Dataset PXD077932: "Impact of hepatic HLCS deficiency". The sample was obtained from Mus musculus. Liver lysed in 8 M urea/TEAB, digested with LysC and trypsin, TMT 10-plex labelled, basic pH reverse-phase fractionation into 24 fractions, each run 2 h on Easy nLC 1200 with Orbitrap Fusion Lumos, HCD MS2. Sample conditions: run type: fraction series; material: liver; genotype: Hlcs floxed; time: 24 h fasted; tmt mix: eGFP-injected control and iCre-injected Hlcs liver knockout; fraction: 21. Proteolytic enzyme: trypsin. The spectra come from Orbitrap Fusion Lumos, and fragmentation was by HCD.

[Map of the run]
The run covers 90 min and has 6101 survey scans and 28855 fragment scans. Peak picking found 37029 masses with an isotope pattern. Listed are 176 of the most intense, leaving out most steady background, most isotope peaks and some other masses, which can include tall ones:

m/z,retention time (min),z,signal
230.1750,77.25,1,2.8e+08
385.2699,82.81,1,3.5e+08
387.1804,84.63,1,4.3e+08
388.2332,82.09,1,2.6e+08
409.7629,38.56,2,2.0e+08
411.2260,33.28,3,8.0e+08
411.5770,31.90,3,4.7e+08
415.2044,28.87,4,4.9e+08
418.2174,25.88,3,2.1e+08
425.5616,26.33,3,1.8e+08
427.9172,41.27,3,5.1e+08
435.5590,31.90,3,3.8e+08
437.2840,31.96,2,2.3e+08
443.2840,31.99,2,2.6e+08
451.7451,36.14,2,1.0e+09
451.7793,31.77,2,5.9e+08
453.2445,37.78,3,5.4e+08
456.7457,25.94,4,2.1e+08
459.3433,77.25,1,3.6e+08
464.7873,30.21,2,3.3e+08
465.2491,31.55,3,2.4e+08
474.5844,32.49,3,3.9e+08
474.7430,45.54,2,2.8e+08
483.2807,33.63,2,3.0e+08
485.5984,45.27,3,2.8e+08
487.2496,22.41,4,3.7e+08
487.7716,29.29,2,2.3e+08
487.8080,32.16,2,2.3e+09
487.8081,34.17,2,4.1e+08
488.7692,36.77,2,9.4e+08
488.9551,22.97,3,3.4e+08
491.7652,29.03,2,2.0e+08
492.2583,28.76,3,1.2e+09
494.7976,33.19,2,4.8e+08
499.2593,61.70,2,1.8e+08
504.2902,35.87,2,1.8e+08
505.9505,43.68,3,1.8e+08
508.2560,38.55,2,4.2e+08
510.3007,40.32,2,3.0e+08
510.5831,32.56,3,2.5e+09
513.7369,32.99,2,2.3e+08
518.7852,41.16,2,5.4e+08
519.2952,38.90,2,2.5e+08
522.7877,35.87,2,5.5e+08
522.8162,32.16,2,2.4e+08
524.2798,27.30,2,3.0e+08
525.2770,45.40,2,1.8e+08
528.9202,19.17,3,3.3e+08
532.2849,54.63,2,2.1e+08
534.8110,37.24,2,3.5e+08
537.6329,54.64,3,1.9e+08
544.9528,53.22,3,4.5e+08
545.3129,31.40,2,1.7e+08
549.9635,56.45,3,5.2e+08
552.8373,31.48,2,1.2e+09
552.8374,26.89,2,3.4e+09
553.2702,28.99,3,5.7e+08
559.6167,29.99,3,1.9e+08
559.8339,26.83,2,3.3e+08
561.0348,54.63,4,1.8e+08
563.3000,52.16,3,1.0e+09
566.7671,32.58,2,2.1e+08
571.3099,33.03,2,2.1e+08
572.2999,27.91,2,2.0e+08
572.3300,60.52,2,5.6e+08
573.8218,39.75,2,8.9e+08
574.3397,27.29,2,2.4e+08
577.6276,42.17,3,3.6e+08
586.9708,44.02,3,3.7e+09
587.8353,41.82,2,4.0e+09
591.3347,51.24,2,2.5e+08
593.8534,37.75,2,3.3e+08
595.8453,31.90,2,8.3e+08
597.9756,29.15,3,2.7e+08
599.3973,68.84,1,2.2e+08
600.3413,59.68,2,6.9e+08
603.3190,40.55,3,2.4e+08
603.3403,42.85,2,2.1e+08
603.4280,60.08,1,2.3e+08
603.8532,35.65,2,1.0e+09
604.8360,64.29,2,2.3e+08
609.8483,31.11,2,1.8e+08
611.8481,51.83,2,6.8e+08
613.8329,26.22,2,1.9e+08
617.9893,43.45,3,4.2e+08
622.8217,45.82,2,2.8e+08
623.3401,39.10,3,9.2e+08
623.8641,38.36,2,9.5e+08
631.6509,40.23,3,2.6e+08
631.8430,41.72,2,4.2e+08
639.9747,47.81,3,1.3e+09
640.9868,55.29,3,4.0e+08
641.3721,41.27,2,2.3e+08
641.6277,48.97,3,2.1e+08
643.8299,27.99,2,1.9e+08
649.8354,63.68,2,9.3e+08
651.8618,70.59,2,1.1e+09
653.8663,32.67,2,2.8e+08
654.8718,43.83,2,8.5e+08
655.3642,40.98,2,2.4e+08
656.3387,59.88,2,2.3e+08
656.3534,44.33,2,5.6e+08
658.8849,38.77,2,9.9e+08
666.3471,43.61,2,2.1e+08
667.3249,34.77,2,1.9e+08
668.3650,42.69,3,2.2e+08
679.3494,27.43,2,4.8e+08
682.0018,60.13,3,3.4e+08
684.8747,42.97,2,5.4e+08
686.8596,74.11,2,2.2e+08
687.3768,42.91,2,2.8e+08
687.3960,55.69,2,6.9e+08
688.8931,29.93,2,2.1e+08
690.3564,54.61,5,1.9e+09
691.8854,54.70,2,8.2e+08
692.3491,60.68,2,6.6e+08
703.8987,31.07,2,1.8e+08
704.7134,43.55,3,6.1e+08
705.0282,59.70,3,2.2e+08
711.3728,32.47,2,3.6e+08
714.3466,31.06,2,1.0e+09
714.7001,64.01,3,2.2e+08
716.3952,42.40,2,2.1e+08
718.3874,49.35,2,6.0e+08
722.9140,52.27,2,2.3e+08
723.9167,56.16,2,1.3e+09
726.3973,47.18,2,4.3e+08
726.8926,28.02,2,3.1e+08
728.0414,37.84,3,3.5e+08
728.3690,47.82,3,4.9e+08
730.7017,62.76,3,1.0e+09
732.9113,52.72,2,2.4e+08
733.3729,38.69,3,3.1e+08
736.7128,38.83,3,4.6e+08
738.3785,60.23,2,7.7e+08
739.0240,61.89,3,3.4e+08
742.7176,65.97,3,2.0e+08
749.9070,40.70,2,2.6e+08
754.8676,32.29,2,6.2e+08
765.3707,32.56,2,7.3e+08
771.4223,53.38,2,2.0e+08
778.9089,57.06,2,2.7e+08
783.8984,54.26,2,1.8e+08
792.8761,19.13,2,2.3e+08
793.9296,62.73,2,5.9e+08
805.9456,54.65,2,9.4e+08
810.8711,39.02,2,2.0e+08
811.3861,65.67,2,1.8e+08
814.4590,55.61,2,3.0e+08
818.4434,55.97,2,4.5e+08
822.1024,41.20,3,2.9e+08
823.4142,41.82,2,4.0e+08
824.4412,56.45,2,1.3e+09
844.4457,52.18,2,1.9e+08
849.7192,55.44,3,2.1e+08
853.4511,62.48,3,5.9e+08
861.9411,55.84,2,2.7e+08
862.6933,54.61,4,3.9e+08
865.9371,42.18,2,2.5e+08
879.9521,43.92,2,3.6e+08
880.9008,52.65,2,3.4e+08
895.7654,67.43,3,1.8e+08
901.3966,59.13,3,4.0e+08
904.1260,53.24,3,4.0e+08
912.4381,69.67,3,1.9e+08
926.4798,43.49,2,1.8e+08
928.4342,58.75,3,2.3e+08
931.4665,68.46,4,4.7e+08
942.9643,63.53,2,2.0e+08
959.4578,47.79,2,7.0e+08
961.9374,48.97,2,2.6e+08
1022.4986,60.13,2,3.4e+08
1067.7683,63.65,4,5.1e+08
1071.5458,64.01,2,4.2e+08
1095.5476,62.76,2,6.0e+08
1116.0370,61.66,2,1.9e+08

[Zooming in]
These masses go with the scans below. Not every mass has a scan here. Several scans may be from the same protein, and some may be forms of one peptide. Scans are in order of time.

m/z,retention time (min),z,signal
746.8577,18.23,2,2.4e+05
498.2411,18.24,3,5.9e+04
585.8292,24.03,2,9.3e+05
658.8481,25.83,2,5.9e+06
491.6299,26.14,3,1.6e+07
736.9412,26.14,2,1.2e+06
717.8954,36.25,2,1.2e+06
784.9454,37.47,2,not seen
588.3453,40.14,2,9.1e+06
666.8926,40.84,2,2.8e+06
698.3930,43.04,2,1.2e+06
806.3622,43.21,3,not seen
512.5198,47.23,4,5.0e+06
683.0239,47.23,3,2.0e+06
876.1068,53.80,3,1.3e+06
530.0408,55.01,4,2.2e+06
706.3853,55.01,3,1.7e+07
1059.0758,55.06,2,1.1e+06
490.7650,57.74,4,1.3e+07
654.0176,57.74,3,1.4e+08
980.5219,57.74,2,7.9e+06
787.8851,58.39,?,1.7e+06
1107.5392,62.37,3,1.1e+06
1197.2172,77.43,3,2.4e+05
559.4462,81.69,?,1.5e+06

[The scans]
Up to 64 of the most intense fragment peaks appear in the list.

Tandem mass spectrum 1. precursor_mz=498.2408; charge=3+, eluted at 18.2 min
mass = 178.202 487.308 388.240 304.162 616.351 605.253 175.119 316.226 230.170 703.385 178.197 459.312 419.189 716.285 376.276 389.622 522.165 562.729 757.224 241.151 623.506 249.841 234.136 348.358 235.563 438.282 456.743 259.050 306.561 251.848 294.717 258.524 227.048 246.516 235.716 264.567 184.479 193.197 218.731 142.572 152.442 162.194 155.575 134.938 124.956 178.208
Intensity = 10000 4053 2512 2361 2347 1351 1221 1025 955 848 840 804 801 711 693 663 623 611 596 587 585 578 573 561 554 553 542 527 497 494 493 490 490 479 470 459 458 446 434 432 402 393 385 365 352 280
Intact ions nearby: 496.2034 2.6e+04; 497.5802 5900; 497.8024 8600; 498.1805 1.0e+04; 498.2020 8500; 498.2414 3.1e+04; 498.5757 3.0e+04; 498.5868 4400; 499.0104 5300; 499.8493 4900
First choice: [+229.1629]-SAVESGQADDER (confidence 0.99)
Protein: Immunoglobulin-binding protein 1 (Igbp1, Q61249) (or a close relative)
Labelled peaks:
* 175.12 = y1+
* 304.16 = y2+
* 419.19 = y3+
* 605.25 = y5+
* 388.24 = b2+
* 487.31 = b3+
* 616.35 = b4+
* 703.39 = b5+
* 716.29 = y6-NH3+
* 459.31 = a3+
* 230.17 = tag ion

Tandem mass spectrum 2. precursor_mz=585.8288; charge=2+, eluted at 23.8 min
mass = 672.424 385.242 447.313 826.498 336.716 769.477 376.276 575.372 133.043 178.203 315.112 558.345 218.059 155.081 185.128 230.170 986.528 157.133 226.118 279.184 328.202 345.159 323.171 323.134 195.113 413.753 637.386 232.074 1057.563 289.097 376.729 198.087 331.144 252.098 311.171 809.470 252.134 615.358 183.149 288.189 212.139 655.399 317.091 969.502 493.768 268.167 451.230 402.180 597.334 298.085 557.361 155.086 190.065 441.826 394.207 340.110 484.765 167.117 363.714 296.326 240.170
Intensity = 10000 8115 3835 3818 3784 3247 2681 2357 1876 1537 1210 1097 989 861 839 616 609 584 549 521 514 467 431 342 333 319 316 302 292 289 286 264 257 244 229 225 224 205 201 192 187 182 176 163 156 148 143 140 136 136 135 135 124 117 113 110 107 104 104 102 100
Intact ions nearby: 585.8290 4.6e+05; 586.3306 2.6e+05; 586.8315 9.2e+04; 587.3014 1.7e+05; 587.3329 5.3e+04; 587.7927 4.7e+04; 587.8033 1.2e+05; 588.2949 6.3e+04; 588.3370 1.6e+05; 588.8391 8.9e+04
First choice: IAC[+57.0215]GPPQAK[+229.1629] (confidence 0.99)
Protein: Protein PRRC2C (Prrc2c, Q3TLH4)
Labelled peaks:
* 376.28 = y1+
* 447.31 = y2+
* 575.37 = y3+
* 672.42 = y4+
* 336.72 = y4++
* 769.48 = y5+
* 385.24 = y5++
* 826.50 = y6+
* 413.75 = y6++
* 986.53 = y7+
* 493.77 = y7++
* 1057.56 = y8+
* 185.13 = b2+
* 345.16 = b3+
* 402.18 = b4+
* 557.36 = y3-H2O+
* 558.35 = y3-NH3+
* 655.40 = y4-NH3+
* 328.20 = y4-NH3++
* 376.73 = y5-NH3++
* 809.47 = y6-NH3+
* 969.50 = y7-NH3+
* 167.12 = b2-H2O+
* 157.13 = a2+
* 155.08 = internal GP
* 190.07 = internal C[+57.0215]G-CO
* 195.11 = internal PP
* 218.06 = internal C[+57.0215]G
* 226.12 = internal PQ
* 232.07 = internal AC[+57.0215]
* 252.13 = internal GPP
* 289.10 = internal AC[+57.0215]G
* 315.11 = internal C[+57.0215]GP
* 323.17 = internal PPQ
* 394.21 = internal PPQA
* 133.04 = immonium C(cam)
* 230.17 = tag ion

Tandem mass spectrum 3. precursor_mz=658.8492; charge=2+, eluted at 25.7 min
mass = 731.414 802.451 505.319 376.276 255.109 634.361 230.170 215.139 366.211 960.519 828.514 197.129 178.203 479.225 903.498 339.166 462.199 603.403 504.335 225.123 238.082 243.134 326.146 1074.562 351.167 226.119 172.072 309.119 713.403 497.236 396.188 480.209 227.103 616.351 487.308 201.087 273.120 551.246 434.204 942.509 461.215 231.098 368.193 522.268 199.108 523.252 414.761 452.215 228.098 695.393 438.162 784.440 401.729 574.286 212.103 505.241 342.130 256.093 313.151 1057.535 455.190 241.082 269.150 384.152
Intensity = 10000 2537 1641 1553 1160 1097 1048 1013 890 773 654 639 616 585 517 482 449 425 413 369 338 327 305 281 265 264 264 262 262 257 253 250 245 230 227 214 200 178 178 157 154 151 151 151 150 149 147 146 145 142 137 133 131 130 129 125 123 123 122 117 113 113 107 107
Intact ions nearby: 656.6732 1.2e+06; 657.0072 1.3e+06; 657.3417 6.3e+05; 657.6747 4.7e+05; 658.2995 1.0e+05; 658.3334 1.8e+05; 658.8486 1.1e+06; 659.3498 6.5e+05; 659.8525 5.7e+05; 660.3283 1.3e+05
First choice: ELNGTAPEEK[+229.1629] (confidence 0.99)
Protein: Phospholipase A-2-activating protein (Plaa, P27612)
Labelled peaks:
* 376.28 = y1+
* 505.32 = y2+
* 634.36 = y3+
* 731.41 = y4+
* 802.45 = y5+
* 401.73 = y5++
* 903.50 = y6+
* 960.52 = y7+
* 1074.56 = y8+
* 243.13 = b2+
* 487.31 = y2-H2O+
* 616.35 = y3-H2O+
* 713.40 = y4-H2O+
* 784.44 = y5-H2O+
* 942.51 = y7-H2O+
* 1057.54 = y8-NH3+
* 225.12 = b2-H2O+
* 339.17 = b3-H2O+
* 396.19 = b4-H2O+
* 497.24 = b5-H2O+
* 215.14 = a2+
* 172.07 = internal NG
* 199.11 = internal PE-CO
* 227.10 = internal PE
* 255.11 = internal NGT-H2O
* 273.12 = internal NGT
* 230.17 = tag ion

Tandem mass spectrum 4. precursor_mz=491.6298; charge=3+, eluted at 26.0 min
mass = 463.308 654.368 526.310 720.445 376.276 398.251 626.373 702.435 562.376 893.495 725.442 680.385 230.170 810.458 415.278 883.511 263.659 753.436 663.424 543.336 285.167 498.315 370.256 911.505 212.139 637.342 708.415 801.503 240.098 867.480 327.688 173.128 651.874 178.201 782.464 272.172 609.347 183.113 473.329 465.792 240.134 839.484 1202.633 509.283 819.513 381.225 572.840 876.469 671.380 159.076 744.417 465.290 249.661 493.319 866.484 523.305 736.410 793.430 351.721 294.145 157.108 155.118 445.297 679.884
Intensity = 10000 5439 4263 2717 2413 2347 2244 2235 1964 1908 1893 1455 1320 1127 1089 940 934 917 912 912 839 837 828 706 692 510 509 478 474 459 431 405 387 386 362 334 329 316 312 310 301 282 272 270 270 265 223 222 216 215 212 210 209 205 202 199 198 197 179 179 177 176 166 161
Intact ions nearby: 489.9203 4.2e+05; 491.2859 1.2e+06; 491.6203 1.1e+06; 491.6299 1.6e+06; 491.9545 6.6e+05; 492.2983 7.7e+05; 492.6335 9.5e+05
First choice: RQLQQVGTVSK[+229.1629] (confidence 0.99)
Protein: Mitochondrial amidoxime reducing component 2 (Mtarc2, Q922Q1)
Labelled peaks:
* 376.28 = y1+
* 463.31 = y2+
* 562.38 = y3+
* 663.42 = y4+
* 720.45 = y5+
* 819.51 = y6+
* 285.17 = b2+
* 398.25 = b3+
* 526.31 = b4+
* 263.66 = b4++
* 654.37 = b5+
* 327.69 = b5++
* 753.44 = b6+
* 810.46 = b7+
* 911.51 = b8+
* 445.30 = y2-H2O+
* 702.44 = y5-H2O+
* 351.72 = y5-H2O++
* 801.50 = y6-H2O+
* 465.29 = y7-H2O++
* 381.23 = b3-NH3+
* 509.28 = b4-NH3+
* 637.34 = b5-NH3+
* 736.41 = b6-NH3+
* 793.43 = b7-NH3+
* 893.50 = b8-H2O+
* 370.26 = a3+
* 498.32 = a4+
* 626.37 = a5+
* 725.44 = a6+
* 782.46 = a7+
* 883.51 = a8+
* 159.08 = internal GT
* 230.17 = tag ion

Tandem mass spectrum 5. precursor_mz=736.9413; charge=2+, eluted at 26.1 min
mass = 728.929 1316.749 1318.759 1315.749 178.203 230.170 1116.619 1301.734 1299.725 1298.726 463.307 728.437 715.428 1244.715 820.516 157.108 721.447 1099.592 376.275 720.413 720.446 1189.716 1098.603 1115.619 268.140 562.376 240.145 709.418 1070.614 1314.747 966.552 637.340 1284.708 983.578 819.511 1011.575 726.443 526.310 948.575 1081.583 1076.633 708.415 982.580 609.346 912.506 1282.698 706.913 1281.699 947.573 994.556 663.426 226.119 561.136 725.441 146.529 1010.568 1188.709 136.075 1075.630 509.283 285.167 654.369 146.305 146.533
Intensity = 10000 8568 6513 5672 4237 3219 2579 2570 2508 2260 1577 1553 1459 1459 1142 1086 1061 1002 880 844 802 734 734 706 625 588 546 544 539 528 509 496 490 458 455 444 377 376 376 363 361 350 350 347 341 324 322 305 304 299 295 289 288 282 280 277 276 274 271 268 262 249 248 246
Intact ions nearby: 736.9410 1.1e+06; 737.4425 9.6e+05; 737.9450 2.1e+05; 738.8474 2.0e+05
The same neutral mass as scan 4, in a different charge state and at about the same time. Recurring here: scan 4's b4+, b5+, y1+, y2+, y3+, y4+, y5+ and y6+.
First choice: RQLQQVGTVSK[+229.1629] (confidence 0.99)
Protein: Mitochondrial amidoxime reducing component 2 (Mtarc2, Q922Q1)
Labelled peaks:
* 376.28 = y1+
* 463.31 = y2+
* 562.38 = y3+
* 663.43 = y4+
* 720.45 = y5+
* 819.51 = y6+
* 947.57 = y7+
* 1075.63 = y8+
* 1188.71 = y9+
* 285.17 = b2+
* 526.31 = b4+
* 654.37 = b5+
* 1010.57 = b9+
* 268.14 = b2-NH3+
* 509.28 = b4-NH3+
* 637.34 = b5-NH3+
* 982.58 = a9+
* 728.44 = prec-NH3++
* 230.17 = tag ion
* 1076.63 = y8+ iso1

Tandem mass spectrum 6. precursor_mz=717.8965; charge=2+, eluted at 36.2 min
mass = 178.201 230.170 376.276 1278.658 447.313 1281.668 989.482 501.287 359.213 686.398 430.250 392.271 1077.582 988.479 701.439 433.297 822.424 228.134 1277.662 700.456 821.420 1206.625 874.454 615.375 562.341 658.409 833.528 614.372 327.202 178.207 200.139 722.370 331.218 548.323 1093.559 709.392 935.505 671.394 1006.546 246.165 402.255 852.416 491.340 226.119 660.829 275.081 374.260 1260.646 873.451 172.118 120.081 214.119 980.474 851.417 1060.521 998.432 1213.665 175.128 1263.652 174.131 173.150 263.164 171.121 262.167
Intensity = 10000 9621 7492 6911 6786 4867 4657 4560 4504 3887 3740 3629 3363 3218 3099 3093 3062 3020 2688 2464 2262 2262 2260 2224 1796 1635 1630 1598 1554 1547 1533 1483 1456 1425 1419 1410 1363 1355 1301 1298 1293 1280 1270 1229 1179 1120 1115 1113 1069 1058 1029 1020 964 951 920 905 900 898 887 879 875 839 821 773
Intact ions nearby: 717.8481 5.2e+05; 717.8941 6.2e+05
First choice: [+229.1629]-EAALGSDDAK[+229.1629] (confidence 0.99)
Protein: Signal transducer and activator of transcription (Stat2, Q3UDU1)
Labelled peaks:
* 376.28 = y1+
* 447.31 = y2+
* 562.34 = y3+
* 821.42 = y6+
* 359.21 = b1+
* 430.25 = b2+
* 501.29 = b3+
* 614.37 = b4+
* 671.39 = b5+
* 873.45 = b7+
* 988.48 = b8+
* 331.22 = a1+
* 402.26 = a2+
* 230.17 = tag ion

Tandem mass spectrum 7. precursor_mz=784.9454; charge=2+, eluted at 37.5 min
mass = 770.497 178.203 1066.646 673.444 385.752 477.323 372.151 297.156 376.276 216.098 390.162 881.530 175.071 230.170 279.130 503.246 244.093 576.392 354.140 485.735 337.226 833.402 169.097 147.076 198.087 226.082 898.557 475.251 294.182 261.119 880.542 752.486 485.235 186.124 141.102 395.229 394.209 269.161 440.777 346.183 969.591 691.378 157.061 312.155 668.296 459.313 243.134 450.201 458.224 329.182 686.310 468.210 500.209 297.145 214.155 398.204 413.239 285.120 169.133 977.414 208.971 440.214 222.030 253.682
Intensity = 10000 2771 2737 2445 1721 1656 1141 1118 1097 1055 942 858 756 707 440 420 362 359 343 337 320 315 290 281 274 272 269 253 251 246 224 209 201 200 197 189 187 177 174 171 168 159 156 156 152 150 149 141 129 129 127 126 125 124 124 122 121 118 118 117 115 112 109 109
First choice: SSSQIPAQPPVTK[+229.1629] (confidence 0.99)
Protein: Protein PRRC2C (Prrc2c, Q3TLH4)
Labelled peaks:
* 376.28 = y1+
* 477.32 = y2+
* 576.39 = y3+
* 673.44 = y4+
* 770.50 = y5+
* 898.56 = y6+
* 969.59 = y7+
* 1066.65 = y8+
* 175.07 = b2+
* 390.16 = b4+
* 503.25 = b5+
* 459.31 = y2-H2O+
* 752.49 = y5-H2O+
* 880.54 = y6-H2O+
* 881.53 = y6-NH3+
* 440.78 = y6-H2O++
* 157.06 = b2-H2O+
* 244.09 = b3-H2O+
* 372.15 = b4-H2O+
* 485.24 = b5-H2O+
* 147.08 = a2+
* 475.25 = a5+
* 141.10 = internal PA-CO
* 169.10 = internal PA
* 198.09 = internal SQ-H2O
* 216.10 = internal SQ
* 294.18 = internal PPV
* 297.16 = internal PAQ
* 329.18 = internal SQI
* 394.21 = internal PAQP
* 395.23 = internal PPVT
* 230.17 = tag ion

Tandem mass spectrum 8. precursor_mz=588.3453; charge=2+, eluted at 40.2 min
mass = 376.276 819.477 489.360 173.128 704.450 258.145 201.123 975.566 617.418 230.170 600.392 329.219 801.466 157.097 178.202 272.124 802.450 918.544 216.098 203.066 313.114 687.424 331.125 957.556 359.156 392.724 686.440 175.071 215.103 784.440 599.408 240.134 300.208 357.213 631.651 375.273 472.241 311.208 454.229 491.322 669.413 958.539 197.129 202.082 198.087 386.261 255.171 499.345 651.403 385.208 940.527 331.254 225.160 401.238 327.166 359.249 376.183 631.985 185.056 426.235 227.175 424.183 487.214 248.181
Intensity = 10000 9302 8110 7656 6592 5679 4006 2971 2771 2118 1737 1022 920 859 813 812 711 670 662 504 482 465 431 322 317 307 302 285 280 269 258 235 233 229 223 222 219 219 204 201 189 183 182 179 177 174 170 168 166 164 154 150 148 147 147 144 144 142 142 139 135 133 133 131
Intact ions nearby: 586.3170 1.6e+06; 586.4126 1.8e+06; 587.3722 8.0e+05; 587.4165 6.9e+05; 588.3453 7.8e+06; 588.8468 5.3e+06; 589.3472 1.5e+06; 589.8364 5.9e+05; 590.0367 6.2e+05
First choice: SLGVDSQIK[+229.1629] (confidence 0.99)
Protein: Phospholipase A-2-activating protein (Plaa, P27612)
Labelled peaks:
* 376.28 = y1+
* 489.36 = y2+
* 617.42 = y3+
* 704.45 = y4+
* 819.48 = y5+
* 918.54 = y6+
* 975.57 = y7+
* 201.12 = b2+
* 258.15 = b3+
* 357.21 = b4+
* 472.24 = b5+
* 359.25 = y1-NH3+
* 599.41 = y3-H2O+
* 600.39 = y3-NH3+
* 686.44 = y4-H2O+
* 687.42 = y4-NH3+
* 801.47 = y5-H2O+
* 802.45 = y5-NH3+
* 401.24 = y5-H2O++
* 957.56 = y7-H2O+
* 958.54 = y7-NH3+
* 240.13 = b3-H2O+
* 454.23 = b5-H2O+
* 173.13 = a2+
* 329.22 = a4+
* 157.10 = internal GV
* 175.07 = internal DS-CO
* 185.06 = internal DS-H2O
* 198.09 = internal SQ-H2O
* 203.07 = internal DS
* 215.10 = internal VD
* 216.10 = internal SQ
* 272.12 = internal GVD
* 313.11 = internal DSQ-H2O
* 331.13 = internal DSQ
* 359.16 = internal GVDS
* 385.21 = internal LGVD
* 230.17 = tag ion

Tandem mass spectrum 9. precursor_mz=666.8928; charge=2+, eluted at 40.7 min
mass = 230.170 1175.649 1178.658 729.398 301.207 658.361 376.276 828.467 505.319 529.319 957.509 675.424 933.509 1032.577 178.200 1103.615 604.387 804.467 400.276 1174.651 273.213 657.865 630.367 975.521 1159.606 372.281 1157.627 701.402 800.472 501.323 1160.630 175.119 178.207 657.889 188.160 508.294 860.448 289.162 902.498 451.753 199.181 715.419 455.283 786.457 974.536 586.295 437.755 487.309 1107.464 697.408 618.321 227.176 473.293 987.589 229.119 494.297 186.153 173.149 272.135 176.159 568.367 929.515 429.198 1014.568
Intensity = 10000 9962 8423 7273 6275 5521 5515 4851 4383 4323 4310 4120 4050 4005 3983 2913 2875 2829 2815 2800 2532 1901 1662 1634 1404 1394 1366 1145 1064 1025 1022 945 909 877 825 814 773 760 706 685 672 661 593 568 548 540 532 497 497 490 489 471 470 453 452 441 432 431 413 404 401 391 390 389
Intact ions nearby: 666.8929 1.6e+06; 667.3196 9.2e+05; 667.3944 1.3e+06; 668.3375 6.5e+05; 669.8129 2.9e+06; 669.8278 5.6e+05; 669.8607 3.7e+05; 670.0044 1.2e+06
First choice: [+229.1629]-AVEEAVEK[+229.1629] (confidence 0.99)
Protein: Conserved oligomeric Golgi complex subunit 8 (Cog8, Q9JJA2)
Labelled peaks:
* 376.28 = y1+
* 505.32 = y2+
* 604.39 = y3+
* 675.42 = y4+
* 804.47 = y5+
* 933.51 = y6+
* 1032.58 = y7+
* 301.21 = b1+
* 400.28 = b2+
* 529.32 = b3+
* 658.36 = b4+
* 729.40 = b5+
* 828.47 = b6+
* 957.51 = b7+
* 487.31 = y2-H2O+
* 786.46 = y5-H2O+
* 1014.57 = y7-H2O+
* 273.21 = a1+
* 372.28 = a2+
* 501.32 = a3+
* 630.37 = a4+
* 701.40 = a5+
* 800.47 = a6+
* 929.52 = a7+
* 657.89 = prec-H2O++
* 229.12 = internal VE
* 429.20 = internal VEEA
* 230.17 = tag ion

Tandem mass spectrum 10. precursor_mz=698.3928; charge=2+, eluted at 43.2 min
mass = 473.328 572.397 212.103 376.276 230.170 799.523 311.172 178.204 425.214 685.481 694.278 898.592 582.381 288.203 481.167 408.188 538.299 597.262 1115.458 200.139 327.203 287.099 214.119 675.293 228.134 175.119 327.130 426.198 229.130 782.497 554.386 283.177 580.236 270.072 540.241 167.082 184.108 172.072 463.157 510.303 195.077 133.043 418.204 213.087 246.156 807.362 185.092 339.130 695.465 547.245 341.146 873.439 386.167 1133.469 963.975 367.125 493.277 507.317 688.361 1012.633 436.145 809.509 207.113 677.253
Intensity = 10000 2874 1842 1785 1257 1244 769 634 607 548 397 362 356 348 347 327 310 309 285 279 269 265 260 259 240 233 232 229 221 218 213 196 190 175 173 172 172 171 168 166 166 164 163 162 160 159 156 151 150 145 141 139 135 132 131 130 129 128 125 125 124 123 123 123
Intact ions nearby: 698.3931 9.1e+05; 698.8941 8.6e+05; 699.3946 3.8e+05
First choice: GNDPNVNIVPK[+229.1629] (confidence 0.99)
Protein: Protein PRRC2C (Prrc2c, Q3TLH4)
Labelled peaks:
* 376.28 = y1+
* 473.33 = y2+
* 572.40 = y3+
* 685.48 = y4+
* 799.52 = y5+
* 898.59 = y6+
* 1012.63 = y7+
* 172.07 = b2+
* 287.10 = b3+
* 597.26 = b6+
* 554.39 = y3-H2O+
* 782.50 = y5-NH3+
* 270.07 = b3-NH3+
* 367.13 = b4-NH3+
* 481.17 = b5-NH3+
* 580.24 = b6-NH3+
* 694.28 = b7-NH3+
* 807.36 = b8-NH3+
* 184.11 = internal PN-CO
* 185.09 = internal DP-CO
* 200.14 = internal NI-CO
* 212.10 = internal PN
* 213.09 = internal DP
* 214.12 = internal NV
* 228.13 = internal NI
* 311.17 = internal PNV
* 327.13 = internal NDP
* 327.20 = internal VNI
* 425.21 = internal PNVN
* 426.20 = internal DPNV
* 538.30 = internal PNVNI
* 230.17 = tag ion

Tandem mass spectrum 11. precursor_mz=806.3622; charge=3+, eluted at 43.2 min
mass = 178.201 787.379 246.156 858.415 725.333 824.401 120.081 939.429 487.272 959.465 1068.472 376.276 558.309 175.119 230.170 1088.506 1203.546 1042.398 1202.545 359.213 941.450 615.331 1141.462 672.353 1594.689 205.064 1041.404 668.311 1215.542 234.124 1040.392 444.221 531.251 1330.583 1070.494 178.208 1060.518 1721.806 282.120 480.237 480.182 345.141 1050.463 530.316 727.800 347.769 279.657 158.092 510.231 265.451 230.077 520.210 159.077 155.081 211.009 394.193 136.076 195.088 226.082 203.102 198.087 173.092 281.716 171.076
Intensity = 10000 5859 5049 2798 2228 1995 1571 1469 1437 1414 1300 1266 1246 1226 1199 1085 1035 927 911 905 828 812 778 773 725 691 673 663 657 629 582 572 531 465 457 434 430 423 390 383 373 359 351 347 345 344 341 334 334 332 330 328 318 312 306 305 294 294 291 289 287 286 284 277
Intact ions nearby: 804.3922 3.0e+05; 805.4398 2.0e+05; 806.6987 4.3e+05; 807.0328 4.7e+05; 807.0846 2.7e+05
First choice: [+229.1629]-EQAGGDATENFEDVGHST[-18.0106]DAR (confidence 0.65); else [+229.1629]-EQAGGDATENFEDVGHSTD[-18.0106]AR (confidence 0.25)
Protein: Cytochrome b5 (Cyb5a, P56395)
Labelled peaks, taking the likeliest candidate:
* 175.12 = y1+
* 246.16 = y2+
* 444.22 = y4+
* 531.25 = y5+
* 668.31 = y6+
* 725.33 = y7+
* 824.40 = y8+
* 939.43 = y9+
* 1068.47 = y10+
* 1215.54 = y11+
* 359.21 = b1+
* 487.27 = b2+
* 558.31 = b3+
* 615.33 = b4+
* 672.35 = b5+
* 787.38 = b6+
* 858.42 = b7+
* 959.47 = b8+
* 1088.51 = b9+
* 1202.55 = b10+
* 158.09 = y1-NH3+
* 1050.46 = y10-H2O+
* 941.45 = b8-H2O+
* 1070.49 = b9-H2O+
* 530.32 = a3+
* 1060.52 = a9+
* 155.08 = internal AT-H2O
* 171.08 = internal ST[-18.0106]
* 173.09 = internal AT
* 195.09 = internal GH
* 230.08 = internal GGD
* 282.12 = internal GHS
* 345.14 = internal TEN
* 120.08 = immonium F
* 230.17 = tag ion
* 1203.55 = b10+ iso1

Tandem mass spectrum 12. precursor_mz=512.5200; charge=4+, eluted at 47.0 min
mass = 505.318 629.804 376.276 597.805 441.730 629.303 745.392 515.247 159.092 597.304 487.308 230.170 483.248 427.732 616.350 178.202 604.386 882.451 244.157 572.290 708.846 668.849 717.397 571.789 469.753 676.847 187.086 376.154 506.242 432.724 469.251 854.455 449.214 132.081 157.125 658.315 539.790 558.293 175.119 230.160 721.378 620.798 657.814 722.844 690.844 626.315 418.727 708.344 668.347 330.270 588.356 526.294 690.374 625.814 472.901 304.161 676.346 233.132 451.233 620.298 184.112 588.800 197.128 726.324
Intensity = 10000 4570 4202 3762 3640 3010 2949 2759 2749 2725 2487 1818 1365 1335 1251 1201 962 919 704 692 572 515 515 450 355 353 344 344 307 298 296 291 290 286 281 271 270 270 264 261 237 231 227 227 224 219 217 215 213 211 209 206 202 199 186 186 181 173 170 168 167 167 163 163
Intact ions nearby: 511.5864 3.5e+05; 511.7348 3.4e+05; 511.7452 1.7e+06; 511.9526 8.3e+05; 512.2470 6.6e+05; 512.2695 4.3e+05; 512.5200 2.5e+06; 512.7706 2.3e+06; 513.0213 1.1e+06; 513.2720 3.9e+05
First choice: K[+229.1629]EEEHM[+15.9949]IDWVEK[+229.1629] (confidence 0.95); else [+229.1629]-KEEEHM[+15.9949]IDWVEK[+229.1629] (confidence 0.05)
Protein: ATP synthase peripheral stalk subunit b, mitochondrial (Atp5pb, Q9CQQ7)
Labelled peaks, taking the likeliest candidate:
* 376.28 = y1+
* 505.32 = y2+
* 604.39 = y3+
* 487.31 = b2+
* 244.16 = b2++
* 616.35 = b3+
* 745.39 = b4+
* 882.45 = b5+
* 441.73 = b5++
* 515.25 = b6++
* 571.79 = b7++
* 629.30 = b8++
* 432.72 = b5-H2O++
* 506.24 = b6-H2O++
* 620.30 = b8-H2O++
* 330.27 = a1+
* 588.36 = a3+
* 717.40 = a4+
* 854.46 = a5+
* 376.15 = internal M[+15.9949]ID
* 159.09 = immonium W
* 230.17 = tag ion
* 620.80 = b8-H2O++ iso1
* 629.80 = b8++ iso1

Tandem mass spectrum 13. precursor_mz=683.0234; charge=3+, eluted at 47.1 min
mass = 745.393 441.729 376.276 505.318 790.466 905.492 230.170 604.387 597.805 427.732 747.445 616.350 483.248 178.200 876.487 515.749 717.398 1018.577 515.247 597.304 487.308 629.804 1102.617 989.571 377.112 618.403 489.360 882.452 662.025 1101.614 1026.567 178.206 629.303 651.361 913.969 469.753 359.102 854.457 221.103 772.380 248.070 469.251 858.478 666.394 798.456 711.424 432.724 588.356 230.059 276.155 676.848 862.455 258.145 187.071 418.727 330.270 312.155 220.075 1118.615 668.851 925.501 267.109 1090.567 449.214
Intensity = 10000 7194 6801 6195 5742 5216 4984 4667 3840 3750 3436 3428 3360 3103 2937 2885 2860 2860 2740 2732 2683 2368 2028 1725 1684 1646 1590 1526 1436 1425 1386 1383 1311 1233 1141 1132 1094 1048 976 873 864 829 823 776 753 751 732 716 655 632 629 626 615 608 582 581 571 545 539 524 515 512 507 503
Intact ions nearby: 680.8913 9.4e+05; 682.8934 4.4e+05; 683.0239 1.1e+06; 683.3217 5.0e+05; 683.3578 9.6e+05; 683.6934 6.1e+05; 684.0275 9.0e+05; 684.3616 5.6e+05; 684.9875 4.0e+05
Same neutral mass as scan 12, in a different charge state and at about the same time. The peaks in common include scan 12's b4+, b5+, b5++, b6++, b8++, y1+, y2+ and y3+.
First choice: K[+229.1629]EEEHM[+15.9949]IDWVEK[+229.1629] (confidence 0.80); else [+229.1629]-KEEEHM[+15.9949]IDWVEK[+229.1629] (confidence 0.15)
Protein: ATP synthase peripheral stalk subunit b, mitochondrial (Atp5pb, Q9CQQ7)
Labelled peaks, taking the likeliest candidate:
* 376.28 = y1+
* 505.32 = y2+
* 604.39 = y3+
* 790.47 = y4+
* 905.49 = y5+
* 1018.58 = y6+
* 487.31 = b2+
* 616.35 = b3+
* 745.39 = b4+
* 882.45 = b5+
* 441.73 = b5++
* 515.25 = b6++
* 629.30 = b8++
* 1101.61 = y7-CH4SO+
* 432.72 = b5-H2O++
* 330.27 = a1+
* 588.36 = a3+
* 717.40 = a4+
* 854.46 = a5+
* 267.11 = internal EH
* 230.17 = tag ion
* 515.75 = b6++ iso1

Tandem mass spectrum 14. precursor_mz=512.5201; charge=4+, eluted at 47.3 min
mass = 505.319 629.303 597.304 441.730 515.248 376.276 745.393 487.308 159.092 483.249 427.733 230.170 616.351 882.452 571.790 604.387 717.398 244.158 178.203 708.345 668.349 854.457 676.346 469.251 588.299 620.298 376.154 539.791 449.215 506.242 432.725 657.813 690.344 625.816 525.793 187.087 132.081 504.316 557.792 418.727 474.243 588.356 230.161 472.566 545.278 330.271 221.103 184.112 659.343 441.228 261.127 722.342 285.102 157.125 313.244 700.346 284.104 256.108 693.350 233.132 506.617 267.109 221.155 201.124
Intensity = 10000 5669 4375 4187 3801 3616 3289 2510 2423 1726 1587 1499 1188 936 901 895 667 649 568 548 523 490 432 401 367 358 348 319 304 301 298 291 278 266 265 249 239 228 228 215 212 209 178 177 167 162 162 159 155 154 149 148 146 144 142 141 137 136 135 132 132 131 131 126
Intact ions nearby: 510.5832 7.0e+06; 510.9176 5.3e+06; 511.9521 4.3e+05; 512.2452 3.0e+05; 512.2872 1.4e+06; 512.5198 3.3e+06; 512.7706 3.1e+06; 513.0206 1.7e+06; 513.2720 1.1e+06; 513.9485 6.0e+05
The same precursor as scan 12 and at about the same time. Recurring here: that scan's b5+, b5++, b6++, b7++, b8++, y1+, y2+ and y3+.
First choice: K[+229.1629]EEEHM[+15.9949]IDWVEK[+229.1629] (confidence 0.85); else [+229.1629]-KEEEHM[+15.9949]IDWVEK[+229.1629] (confidence 0.10)
Protein: ATP synthase peripheral stalk subunit b, mitochondrial (Atp5pb, Q9CQQ7)
Labelled peaks, taking the likeliest candidate:
* 376.28 = y1+
* 505.32 = y2+
* 604.39 = y3+
* 487.31 = b2+
* 244.16 = b2++
* 616.35 = b3+
* 745.39 = b4+
* 882.45 = b5+
* 441.73 = b5++
* 515.25 = b6++
* 571.79 = b7++
* 629.30 = b8++
* 722.34 = b9++
* 432.73 = b5-H2O++
* 506.24 = b6-H2O++
* 620.30 = b8-H2O++
* 330.27 = a1+
* 588.36 = a3+
* 717.40 = a4+
* 854.46 = a5+
* 233.13 = internal M[+15.9949]I-CO
* 261.13 = internal M[+15.9949]I
* 267.11 = internal EH
* 285.10 = internal HM[+15.9949]
* 376.15 = internal M[+15.9949]ID
* 159.09 = immonium W
* 230.17 = tag ion

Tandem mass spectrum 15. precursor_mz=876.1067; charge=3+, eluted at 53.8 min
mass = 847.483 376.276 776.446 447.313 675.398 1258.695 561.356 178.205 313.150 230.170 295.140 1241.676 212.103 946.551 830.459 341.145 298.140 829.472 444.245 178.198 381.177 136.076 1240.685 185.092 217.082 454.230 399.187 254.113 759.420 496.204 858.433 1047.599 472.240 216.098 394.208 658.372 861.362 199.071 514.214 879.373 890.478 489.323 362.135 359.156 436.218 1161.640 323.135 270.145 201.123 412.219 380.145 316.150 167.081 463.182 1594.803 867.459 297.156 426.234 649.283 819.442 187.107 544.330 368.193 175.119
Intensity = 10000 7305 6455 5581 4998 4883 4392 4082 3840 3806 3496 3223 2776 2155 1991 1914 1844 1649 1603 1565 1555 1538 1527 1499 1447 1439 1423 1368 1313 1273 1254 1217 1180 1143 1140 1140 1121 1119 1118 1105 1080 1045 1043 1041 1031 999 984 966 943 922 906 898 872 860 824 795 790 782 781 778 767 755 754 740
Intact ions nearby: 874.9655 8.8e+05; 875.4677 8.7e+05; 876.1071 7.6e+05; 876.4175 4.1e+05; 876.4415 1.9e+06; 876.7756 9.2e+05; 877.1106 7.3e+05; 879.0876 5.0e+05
First choice: ESVTDYTTPSSSLPNTVATNNAK[+229.1629] (confidence 0.99)
Protein: Protein PRRC2C (Prrc2c, Q3TLH4)
Labelled peaks:
* 376.28 = y1+
* 447.31 = y2+
* 561.36 = y3+
* 675.40 = y4+
* 776.45 = y5+
* 847.48 = y6+
* 946.55 = y7+
* 1047.60 = y8+
* 1161.64 = y9+
* 1258.70 = y10+
* 217.08 = b2+
* 316.15 = b3+
* 544.33 = y3-NH3+
* 658.37 = y4-NH3+
* 759.42 = y5-NH3+
* 829.47 = y6-H2O+
* 830.46 = y6-NH3+
* 1240.69 = y10-H2O+
* 1241.68 = y10-NH3+
* 199.07 = b2-H2O+
* 298.14 = b3-H2O+
* 399.19 = b4-H2O+
* 514.21 = b5-H2O+
* 879.37 = b8-H2O+
* 167.08 = internal PS-H2O
* 185.09 = internal PS
* 187.11 = internal SV
* 201.12 = internal VT
* 212.10 = internal PN
* 216.10 = internal NT
* 295.14 = internal PNT-H2O
* 313.15 = internal PNT
* 359.16 = internal PSSS
* 362.14 = internal TDY-H2O
* 380.15 = internal TDY
* 412.22 = internal SLPN
* 426.23 = internal LPNT
* 472.24 = internal PSSSL
* 136.08 = immonium Y
* 230.17 = tag ion

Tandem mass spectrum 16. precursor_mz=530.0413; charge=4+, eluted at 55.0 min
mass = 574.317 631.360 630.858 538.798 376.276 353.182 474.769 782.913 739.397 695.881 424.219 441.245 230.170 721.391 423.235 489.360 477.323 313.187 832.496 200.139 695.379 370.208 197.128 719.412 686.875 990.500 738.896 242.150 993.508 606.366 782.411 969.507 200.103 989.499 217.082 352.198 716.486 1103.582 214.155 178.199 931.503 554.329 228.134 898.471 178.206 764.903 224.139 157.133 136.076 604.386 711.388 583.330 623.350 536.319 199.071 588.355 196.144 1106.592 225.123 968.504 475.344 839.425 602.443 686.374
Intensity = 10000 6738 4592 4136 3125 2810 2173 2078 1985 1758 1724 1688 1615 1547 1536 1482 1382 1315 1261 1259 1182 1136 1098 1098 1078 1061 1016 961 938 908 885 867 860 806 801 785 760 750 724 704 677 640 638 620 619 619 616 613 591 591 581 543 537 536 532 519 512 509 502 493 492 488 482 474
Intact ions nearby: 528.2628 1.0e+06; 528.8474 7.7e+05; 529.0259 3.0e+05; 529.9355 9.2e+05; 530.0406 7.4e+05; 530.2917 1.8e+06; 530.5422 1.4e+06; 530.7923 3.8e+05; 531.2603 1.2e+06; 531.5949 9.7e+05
First choice: QLQALSSELAQARDETK[+229.1629] (confidence 0.99)
Protein: Radixin (Rdx, P26043)
Labelled peaks:
* 376.28 = y1+
* 477.32 = y2+
* 606.37 = y3+
* 721.39 = y4+
* 474.77 = y6++
* 538.80 = y7++
* 574.32 = y8++
* 630.86 = y9++
* 695.38 = y10++
* 738.90 = y11++
* 782.41 = y12++
* 242.15 = b2+
* 370.21 = b3+
* 441.25 = b4+
* 554.33 = b5+
* 588.36 = y3-H2O+
* 931.50 = y6-NH3+
* 686.37 = y10-H2O++
* 224.14 = b2-H2O+
* 225.12 = b2-NH3+
* 352.20 = b3-H2O+
* 353.18 = b3-NH3+
* 423.24 = b4-H2O+
* 424.22 = b4-NH3+
* 536.32 = b5-H2O+
* 623.35 = b6-H2O+
* 839.43 = b8-H2O+
* 214.16 = a2+
* 199.07 = internal SE-H2O
* 200.10 = internal QA
* 217.08 = internal SE
* 313.19 = internal LQA
* 230.17 = tag ion
* 631.36 = y9++ iso1
* 695.88 = y10++ iso1

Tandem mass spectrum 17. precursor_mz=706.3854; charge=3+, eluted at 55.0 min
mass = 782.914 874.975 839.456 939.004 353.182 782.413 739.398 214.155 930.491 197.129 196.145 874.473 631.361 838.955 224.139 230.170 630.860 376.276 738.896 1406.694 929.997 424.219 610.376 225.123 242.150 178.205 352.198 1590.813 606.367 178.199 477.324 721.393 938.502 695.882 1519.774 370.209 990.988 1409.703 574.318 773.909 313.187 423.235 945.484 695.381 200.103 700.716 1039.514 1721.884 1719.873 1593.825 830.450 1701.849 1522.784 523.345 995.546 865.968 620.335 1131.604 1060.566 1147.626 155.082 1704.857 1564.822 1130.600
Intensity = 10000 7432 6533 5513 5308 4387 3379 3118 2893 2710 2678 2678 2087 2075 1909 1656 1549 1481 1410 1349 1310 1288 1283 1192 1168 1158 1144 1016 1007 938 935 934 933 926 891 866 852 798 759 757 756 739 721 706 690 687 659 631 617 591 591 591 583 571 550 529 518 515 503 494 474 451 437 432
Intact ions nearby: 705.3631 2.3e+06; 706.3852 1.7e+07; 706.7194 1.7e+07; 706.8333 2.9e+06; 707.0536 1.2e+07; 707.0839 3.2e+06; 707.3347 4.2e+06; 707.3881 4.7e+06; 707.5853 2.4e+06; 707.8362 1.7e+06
Same neutral mass as scan 16, at another charge and at about the same time. Shared peaks include that scan's y2+, y3+, y4+, y8++, y9++, y10++, y11++ and y12++.
First choice: QLQALSSELAQARDETK[+229.1629] (confidence 0.99)
Protein: Radixin (Rdx, P26043)
Labelled peaks:
* 376.28 = y1+
* 477.32 = y2+
* 606.37 = y3+
* 721.39 = y4+
* 1147.63 = y8+
* 574.32 = y8++
* 630.86 = y9++
* 695.38 = y10++
* 738.90 = y11++
* 782.41 = y12++
* 838.96 = y13++
* 874.47 = y14++
* 938.50 = y15++
* 242.15 = b2+
* 370.21 = b3+
* 1130.60 = y8-NH3+
* 865.97 = y14-NH3++
* 930.00 = y15-NH3++
* 224.14 = b2-H2O+
* 225.12 = b2-NH3+
* 352.20 = b3-H2O+
* 353.18 = b3-NH3+
* 423.24 = b4-H2O+
* 424.22 = b4-NH3+
* 214.16 = a2+
* 700.72 = prec-NH3+++
* 313.19 = internal LQA
* 230.17 = tag ion
* 631.36 = y9++ iso1
* 695.88 = y10++ iso1
* 930.49 = y15-NH3++ iso1
* 1131.60 = y8-NH3+ iso1

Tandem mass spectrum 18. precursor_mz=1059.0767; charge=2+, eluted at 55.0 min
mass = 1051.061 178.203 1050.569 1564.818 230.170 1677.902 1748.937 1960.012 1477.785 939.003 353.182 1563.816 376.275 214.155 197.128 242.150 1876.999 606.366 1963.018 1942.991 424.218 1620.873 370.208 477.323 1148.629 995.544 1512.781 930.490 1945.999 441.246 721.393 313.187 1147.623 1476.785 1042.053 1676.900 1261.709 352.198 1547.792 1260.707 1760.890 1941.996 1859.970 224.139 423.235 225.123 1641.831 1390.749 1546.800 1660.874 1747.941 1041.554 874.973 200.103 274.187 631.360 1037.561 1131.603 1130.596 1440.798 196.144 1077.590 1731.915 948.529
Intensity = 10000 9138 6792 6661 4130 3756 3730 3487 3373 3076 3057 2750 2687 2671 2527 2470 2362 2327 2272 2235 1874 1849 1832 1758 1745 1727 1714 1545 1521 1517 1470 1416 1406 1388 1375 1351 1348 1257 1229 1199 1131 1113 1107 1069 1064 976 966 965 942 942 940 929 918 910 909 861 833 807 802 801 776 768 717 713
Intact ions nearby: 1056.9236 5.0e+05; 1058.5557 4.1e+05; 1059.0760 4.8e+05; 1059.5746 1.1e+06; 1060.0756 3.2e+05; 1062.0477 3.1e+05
The same neutral mass as scan 16, at another charge and at about the same time. Recurring here: that scan's b2+, b3+, b4+, y1+, y2+, y3+ and y4+.
First choice: QLQALSSELAQARDETK[+229.1629] (confidence 0.99)
Protein: Radixin (Rdx, P26043)
Labelled peaks:
* 376.28 = y1+
* 477.32 = y2+
* 606.37 = y3+
* 721.39 = y4+
* 948.53 = y6+
* 1147.62 = y8+
* 1260.71 = y9+
* 1476.79 = y11+
* 1563.82 = y12+
* 1676.90 = y13+
* 1747.94 = y14+
* 242.15 = b2+
* 370.21 = b3+
* 441.25 = b4+
* 1041.55 = b10+
* 1130.60 = y8-NH3+
* 1546.80 = y12-NH3+
* 224.14 = b2-H2O+
* 225.12 = b2-NH3+
* 352.20 = b3-H2O+
* 353.18 = b3-NH3+
* 423.24 = b4-H2O+
* 424.22 = b4-NH3+
* 214.16 = a2+
* 1050.57 = prec-NH3++
* 313.19 = internal LQA
* 230.17 = tag ion
* 1051.06 = prec-NH3++ iso1
* 1131.60 = y8-NH3+ iso1
* 1148.63 = y8+ iso1
* 1261.71 = y9+ iso1
* 1547.79 = y12-NH3+ iso1

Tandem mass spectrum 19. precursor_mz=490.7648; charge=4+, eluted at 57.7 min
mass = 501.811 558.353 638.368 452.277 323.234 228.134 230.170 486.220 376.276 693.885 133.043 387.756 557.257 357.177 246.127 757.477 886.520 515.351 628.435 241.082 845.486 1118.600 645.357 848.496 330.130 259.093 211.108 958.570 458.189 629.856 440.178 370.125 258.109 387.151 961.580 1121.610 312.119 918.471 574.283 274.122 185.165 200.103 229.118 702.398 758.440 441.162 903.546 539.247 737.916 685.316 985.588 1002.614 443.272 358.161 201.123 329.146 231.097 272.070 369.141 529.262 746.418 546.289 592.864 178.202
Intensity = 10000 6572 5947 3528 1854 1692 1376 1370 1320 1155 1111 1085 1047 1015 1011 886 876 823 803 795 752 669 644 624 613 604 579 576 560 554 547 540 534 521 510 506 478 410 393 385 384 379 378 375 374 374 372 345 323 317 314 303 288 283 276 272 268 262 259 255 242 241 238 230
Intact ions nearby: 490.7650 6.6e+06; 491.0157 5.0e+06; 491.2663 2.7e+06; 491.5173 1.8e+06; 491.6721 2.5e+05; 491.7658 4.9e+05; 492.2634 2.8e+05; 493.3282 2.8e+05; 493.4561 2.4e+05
First choice: VQEEAQC[+57.0215]LVEELRK[+229.1629] (confidence 0.99)
Protein: Cytochrome P450 2C29 (Cyp2c29, Q64458) (or a close relative)
Labelled peaks:
* 376.28 = y1+
* 323.23 = y3++
* 387.76 = y4++
* 903.55 = y5+
* 452.28 = y5++
* 1002.61 = y6+
* 501.81 = y6++
* 558.35 = y7++
* 638.37 = y8++
* 702.40 = y9++
* 737.92 = y10++
* 228.13 = b2+
* 357.18 = b3+
* 486.22 = b4+
* 557.26 = b5+
* 685.32 = b6+
* 515.35 = y2-NH3+
* 628.44 = y3-NH3+
* 757.48 = y4-NH3+
* 886.52 = y5-NH3+
* 443.27 = y5-H2O++
* 985.59 = y6-NH3+
* 629.86 = y8-NH3++
* 693.89 = y9-NH3++
* 211.11 = b2-NH3+
* 539.25 = b5-H2O+
* 529.26 = a5+
* 200.10 = internal AQ
* 201.12 = internal VE-CO
* 229.12 = internal VE
* 231.10 = internal EE-CO
* 241.08 = internal EE-H2O
* 246.13 = internal C[+57.0215]L-CO
* 258.11 = internal QE
* 259.09 = internal EE
* 274.12 = internal C[+57.0215]L
* 312.12 = internal EEA-H2O
* 329.15 = internal EAQ
* 330.13 = internal EEA
* 358.16 = internal VEE
* 369.14 = internal QEE-H2O
* 387.15 = internal QEE
* 458.19 = internal QEEA
* 133.04 = immonium C(cam)
* 230.17 = tag ion

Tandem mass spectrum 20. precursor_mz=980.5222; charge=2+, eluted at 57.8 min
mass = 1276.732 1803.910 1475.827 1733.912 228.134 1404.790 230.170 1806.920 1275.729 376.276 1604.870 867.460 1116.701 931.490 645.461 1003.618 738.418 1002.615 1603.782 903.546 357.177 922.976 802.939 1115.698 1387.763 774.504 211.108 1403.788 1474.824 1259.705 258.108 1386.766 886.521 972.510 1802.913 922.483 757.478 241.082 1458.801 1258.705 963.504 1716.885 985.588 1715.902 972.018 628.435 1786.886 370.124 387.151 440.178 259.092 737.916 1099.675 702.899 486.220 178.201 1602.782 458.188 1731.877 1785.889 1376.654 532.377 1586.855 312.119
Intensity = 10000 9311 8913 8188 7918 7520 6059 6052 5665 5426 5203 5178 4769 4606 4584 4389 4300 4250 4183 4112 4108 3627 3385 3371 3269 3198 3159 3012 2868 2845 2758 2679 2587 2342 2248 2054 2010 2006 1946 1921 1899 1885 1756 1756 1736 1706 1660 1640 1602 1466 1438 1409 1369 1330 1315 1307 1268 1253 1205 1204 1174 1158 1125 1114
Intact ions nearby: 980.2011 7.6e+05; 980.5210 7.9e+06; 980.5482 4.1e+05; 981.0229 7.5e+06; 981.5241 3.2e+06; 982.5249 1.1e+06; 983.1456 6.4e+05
Same neutral mass as scan 19, at another charge and at about the same time. The peaks in common include that scan's b2+, b3+, b4+, y1+, y5+, y6+ and y10++.
First choice: VQEEAQC[+57.0215]LVEELRK[+229.1629] (confidence 0.99)
Protein: Cytochrome P450 2C29 (Cyp2c29, Q64458) (or a close relative)
Labelled peaks:
* 376.28 = y1+
* 532.38 = y2+
* 645.46 = y3+
* 774.50 = y4+
* 903.55 = y5+
* 1002.62 = y6+
* 1115.70 = y7+
* 1275.73 = y8+
* 1403.79 = y9+
* 1474.82 = y10+
* 737.92 = y10++
* 228.13 = b2+
* 357.18 = b3+
* 486.22 = b4+
* 628.44 = y3-NH3+
* 757.48 = y4-NH3+
* 886.52 = y5-NH3+
* 985.59 = y6-NH3+
* 1258.71 = y8-NH3+
* 1386.77 = y9-NH3+
* 1586.86 = y11-NH3+
* 922.48 = y13-NH3++
* 211.11 = b2-NH3+
* 387.15 = internal QEE
* 458.19 = internal QEEA
* 230.17 = tag ion
* 922.98 = y13-NH3++ iso1
* 1003.62 = y6+ iso1
* 1259.71 = y8-NH3+ iso1
* 1387.76 = y9-NH3+ iso1

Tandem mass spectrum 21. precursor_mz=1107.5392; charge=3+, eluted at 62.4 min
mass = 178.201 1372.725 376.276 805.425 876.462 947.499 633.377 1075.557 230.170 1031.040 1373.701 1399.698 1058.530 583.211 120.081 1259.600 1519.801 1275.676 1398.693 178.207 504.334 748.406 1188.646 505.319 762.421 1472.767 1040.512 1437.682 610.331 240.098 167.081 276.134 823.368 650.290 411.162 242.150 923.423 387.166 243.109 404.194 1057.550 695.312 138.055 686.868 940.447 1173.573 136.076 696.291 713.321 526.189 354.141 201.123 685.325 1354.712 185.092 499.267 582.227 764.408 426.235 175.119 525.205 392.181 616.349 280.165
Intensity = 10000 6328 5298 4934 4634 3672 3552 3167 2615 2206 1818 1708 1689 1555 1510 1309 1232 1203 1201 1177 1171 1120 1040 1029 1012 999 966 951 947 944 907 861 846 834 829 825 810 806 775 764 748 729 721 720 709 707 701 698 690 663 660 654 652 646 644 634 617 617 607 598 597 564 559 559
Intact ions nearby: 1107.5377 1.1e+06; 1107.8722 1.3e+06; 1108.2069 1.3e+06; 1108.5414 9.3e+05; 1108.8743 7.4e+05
First choice: QGGQGDGIQVNSQFQQEFPSLQAAGDQEK[+229.1629] (confidence 0.99)
Protein: Protein PRRC2C (Prrc2c, Q3TLH4)
Labelled peaks:
* 376.28 = y1+
* 505.32 = y2+
* 633.38 = y3+
* 748.41 = y4+
* 805.43 = y5+
* 876.46 = y6+
* 947.50 = y7+
* 1075.56 = y8+
* 1188.65 = y9+
* 1275.68 = y10+
* 1372.73 = y11+
* 686.87 = y11++
* 1519.80 = y12+
* 243.11 = b3+
* 713.32 = b8+
* 940.45 = b10+
* 616.35 = y3-NH3+
* 1057.55 = y8-H2O+
* 1058.53 = y8-NH3+
* 1354.71 = y11-H2O+
* 354.14 = b4-NH3+
* 411.16 = b5-NH3+
* 525.21 = b6-H2O+
* 526.19 = b6-NH3+
* 582.23 = b7-H2O+
* 583.21 = b7-NH3+
* 695.31 = b8-H2O+
* 696.29 = b8-NH3+
* 823.37 = b9-H2O+
* 923.42 = b10-NH3+
* 685.33 = a8+
* 167.08 = internal PS-H2O
* 185.09 = internal PS
* 201.12 = internal SL
* 242.15 = internal IQ
* 276.13 = internal QF
* 404.19 = internal QFQ
* 426.24 = internal PSLQ
* 120.08 = immonium F
* 230.17 = tag ion

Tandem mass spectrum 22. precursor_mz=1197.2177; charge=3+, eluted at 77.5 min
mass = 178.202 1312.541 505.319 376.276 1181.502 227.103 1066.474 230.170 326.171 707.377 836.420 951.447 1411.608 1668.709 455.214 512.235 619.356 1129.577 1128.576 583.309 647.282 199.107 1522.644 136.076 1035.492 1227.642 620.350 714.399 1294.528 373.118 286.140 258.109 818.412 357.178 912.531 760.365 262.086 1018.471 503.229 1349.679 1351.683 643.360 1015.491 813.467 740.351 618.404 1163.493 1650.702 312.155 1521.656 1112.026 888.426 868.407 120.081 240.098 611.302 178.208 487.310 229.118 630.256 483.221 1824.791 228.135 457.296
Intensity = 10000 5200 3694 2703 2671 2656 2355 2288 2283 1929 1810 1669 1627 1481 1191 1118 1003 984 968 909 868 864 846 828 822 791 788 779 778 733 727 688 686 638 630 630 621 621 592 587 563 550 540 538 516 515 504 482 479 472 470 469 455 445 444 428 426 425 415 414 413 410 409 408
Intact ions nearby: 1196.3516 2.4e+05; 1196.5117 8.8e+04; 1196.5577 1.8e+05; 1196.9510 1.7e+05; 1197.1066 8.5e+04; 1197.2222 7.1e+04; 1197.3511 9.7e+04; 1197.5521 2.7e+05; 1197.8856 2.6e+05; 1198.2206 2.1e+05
First choice: SGIQNM[+15.9949]LQFYIPEVEGVEQVMDDDESDEK[+229.1629] (confidence 0.99)
Protein: NFU1 iron-sulfur cluster scaffold homolog, mitochondrial (Nfu1, Q9QZ23)
Labelled peaks:
* 376.28 = y1+
* 505.32 = y2+
* 620.35 = y3+
* 707.38 = y4+
* 836.42 = y5+
* 951.45 = y6+
* 1066.47 = y7+
* 1181.50 = y8+
* 1312.54 = y9+
* 1411.61 = y10+
* 1668.71 = y12+
* 1824.79 = y14+
* 647.28 = b6+
* 760.37 = b7+
* 888.43 = b8+
* 1035.49 = b9+
* 487.31 = y2-H2O+
* 818.41 = y5-H2O+
* 1163.49 = y8-H2O+
* 1294.53 = y9-H2O+
* 1521.66 = y11-H2O+
* 1522.64 = y11-NH3+
* 1650.70 = y12-H2O+
* 483.22 = b5-NH3+
* 630.26 = b6-NH3+
* 1018.47 = b9-NH3+
* 199.11 = internal PE-CO
* 227.10 = internal PE
* 228.14 = internal QV
* 229.12 = internal EV
* 240.10 = internal EQ-H2O
* 258.11 = internal EQ
* 262.09 = internal NM[+15.9949]
* 286.14 = internal VEG
* 326.17 = internal PEV
* 357.18 = internal VEQ
* 455.21 = internal PEVE
* 503.23 = internal IQNM[+15.9949]
* 512.24 = internal PEVEG
* 611.30 = internal PEVEGV
* 120.08 = immonium F
* 136.08 = immonium Y
* 230.17 = tag ion

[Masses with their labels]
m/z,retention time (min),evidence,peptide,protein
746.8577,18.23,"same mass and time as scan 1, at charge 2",[+229.1629]-SAVESGQADDER,Igbp1 (or a close relative)
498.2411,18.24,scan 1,[+229.1629]-SAVESGQADDER,Igbp1 (or a close relative)
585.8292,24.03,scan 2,IAC[+57.0215]GPPQAK[+229.1629],Prrc2c
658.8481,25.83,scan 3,ELNGTAPEEK[+229.1629],Plaa
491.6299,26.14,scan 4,RQLQQVGTVSK[+229.1629],Mtarc2
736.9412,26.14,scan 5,RQLQQVGTVSK[+229.1629],Mtarc2
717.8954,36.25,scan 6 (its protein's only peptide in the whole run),[+229.1629]-EAALGSDDAK[+229.1629],Stat2 (rests on one peptide)
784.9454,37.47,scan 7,SSSQIPAQPPVTK[+229.1629],Prrc2c
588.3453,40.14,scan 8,SLGVDSQIK[+229.1629],Plaa
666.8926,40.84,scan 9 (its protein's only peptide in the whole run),[+229.1629]-AVEEAVEK[+229.1629],Cog8 (rests on one peptide)
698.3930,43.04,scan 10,GNDPNVNIVPK[+229.1629],Prrc2c
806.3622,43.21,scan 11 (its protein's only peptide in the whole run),[+229.1629]-EQAGGDATENFEDVGHST[-18.0106]DAR (site uncertain),Cyb5a (rests on one peptide)
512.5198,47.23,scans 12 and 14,K[+229.1629]EEEHM[+15.9949]IDWVEK[+229.1629] (site uncertain),Atp5pb
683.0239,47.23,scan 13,K[+229.1629]EEEHM[+15.9949]IDWVEK[+229.1629] (site uncertain),Atp5pb
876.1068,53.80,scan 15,ESVTDYTTPSSSLPNTVATNNAK[+229.1629],Prrc2c
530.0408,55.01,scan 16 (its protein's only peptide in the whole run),QLQALSSELAQARDETK[+229.1629],Rdx (rests on one peptide)
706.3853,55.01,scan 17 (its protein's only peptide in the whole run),QLQALSSELAQARDETK[+229.1629],Rdx (rests on one peptide)
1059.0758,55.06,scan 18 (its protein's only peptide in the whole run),QLQALSSELAQARDETK[+229.1629],Rdx (rests on one peptide)
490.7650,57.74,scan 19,VQEEAQC[+57.0215]LVEELRK[+229.1629],Cyp2c29 (or a close relative)
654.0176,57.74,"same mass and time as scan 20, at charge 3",VQEEAQC[+57.0215]LVEELRK[+229.1629],Cyp2c29 (or a close relative)
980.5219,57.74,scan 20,VQEEAQC[+57.0215]LVEELRK[+229.1629],Cyp2c29 (or a close relative)
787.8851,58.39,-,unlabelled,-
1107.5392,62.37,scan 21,QGGQGDGIQVNSQFQQEFPSLQAAGDQEK[+229.1629],Prrc2c
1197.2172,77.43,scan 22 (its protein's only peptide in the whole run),SGIQNM[+15.9949]LQFYIPEVEGVEQVMDDDESDEK[+229.1629],Nfu1 (rests on one peptide)
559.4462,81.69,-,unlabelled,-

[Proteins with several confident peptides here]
- Scans 2, 7, 10, 15 and 21: 5 peptides of Protein PRRC2C (Prrc2c, Q3TLH4). These scans cover residues 71-81, 128-156, 222-230, 376-388 and 2137-2159 of its 2846 residues.
- Scans 3 and 8: 2 peptides of Phospholipase A-2-activating protein (Plaa, P27612). These scans cover residues 557-566 and 764-772 of its 794 residues.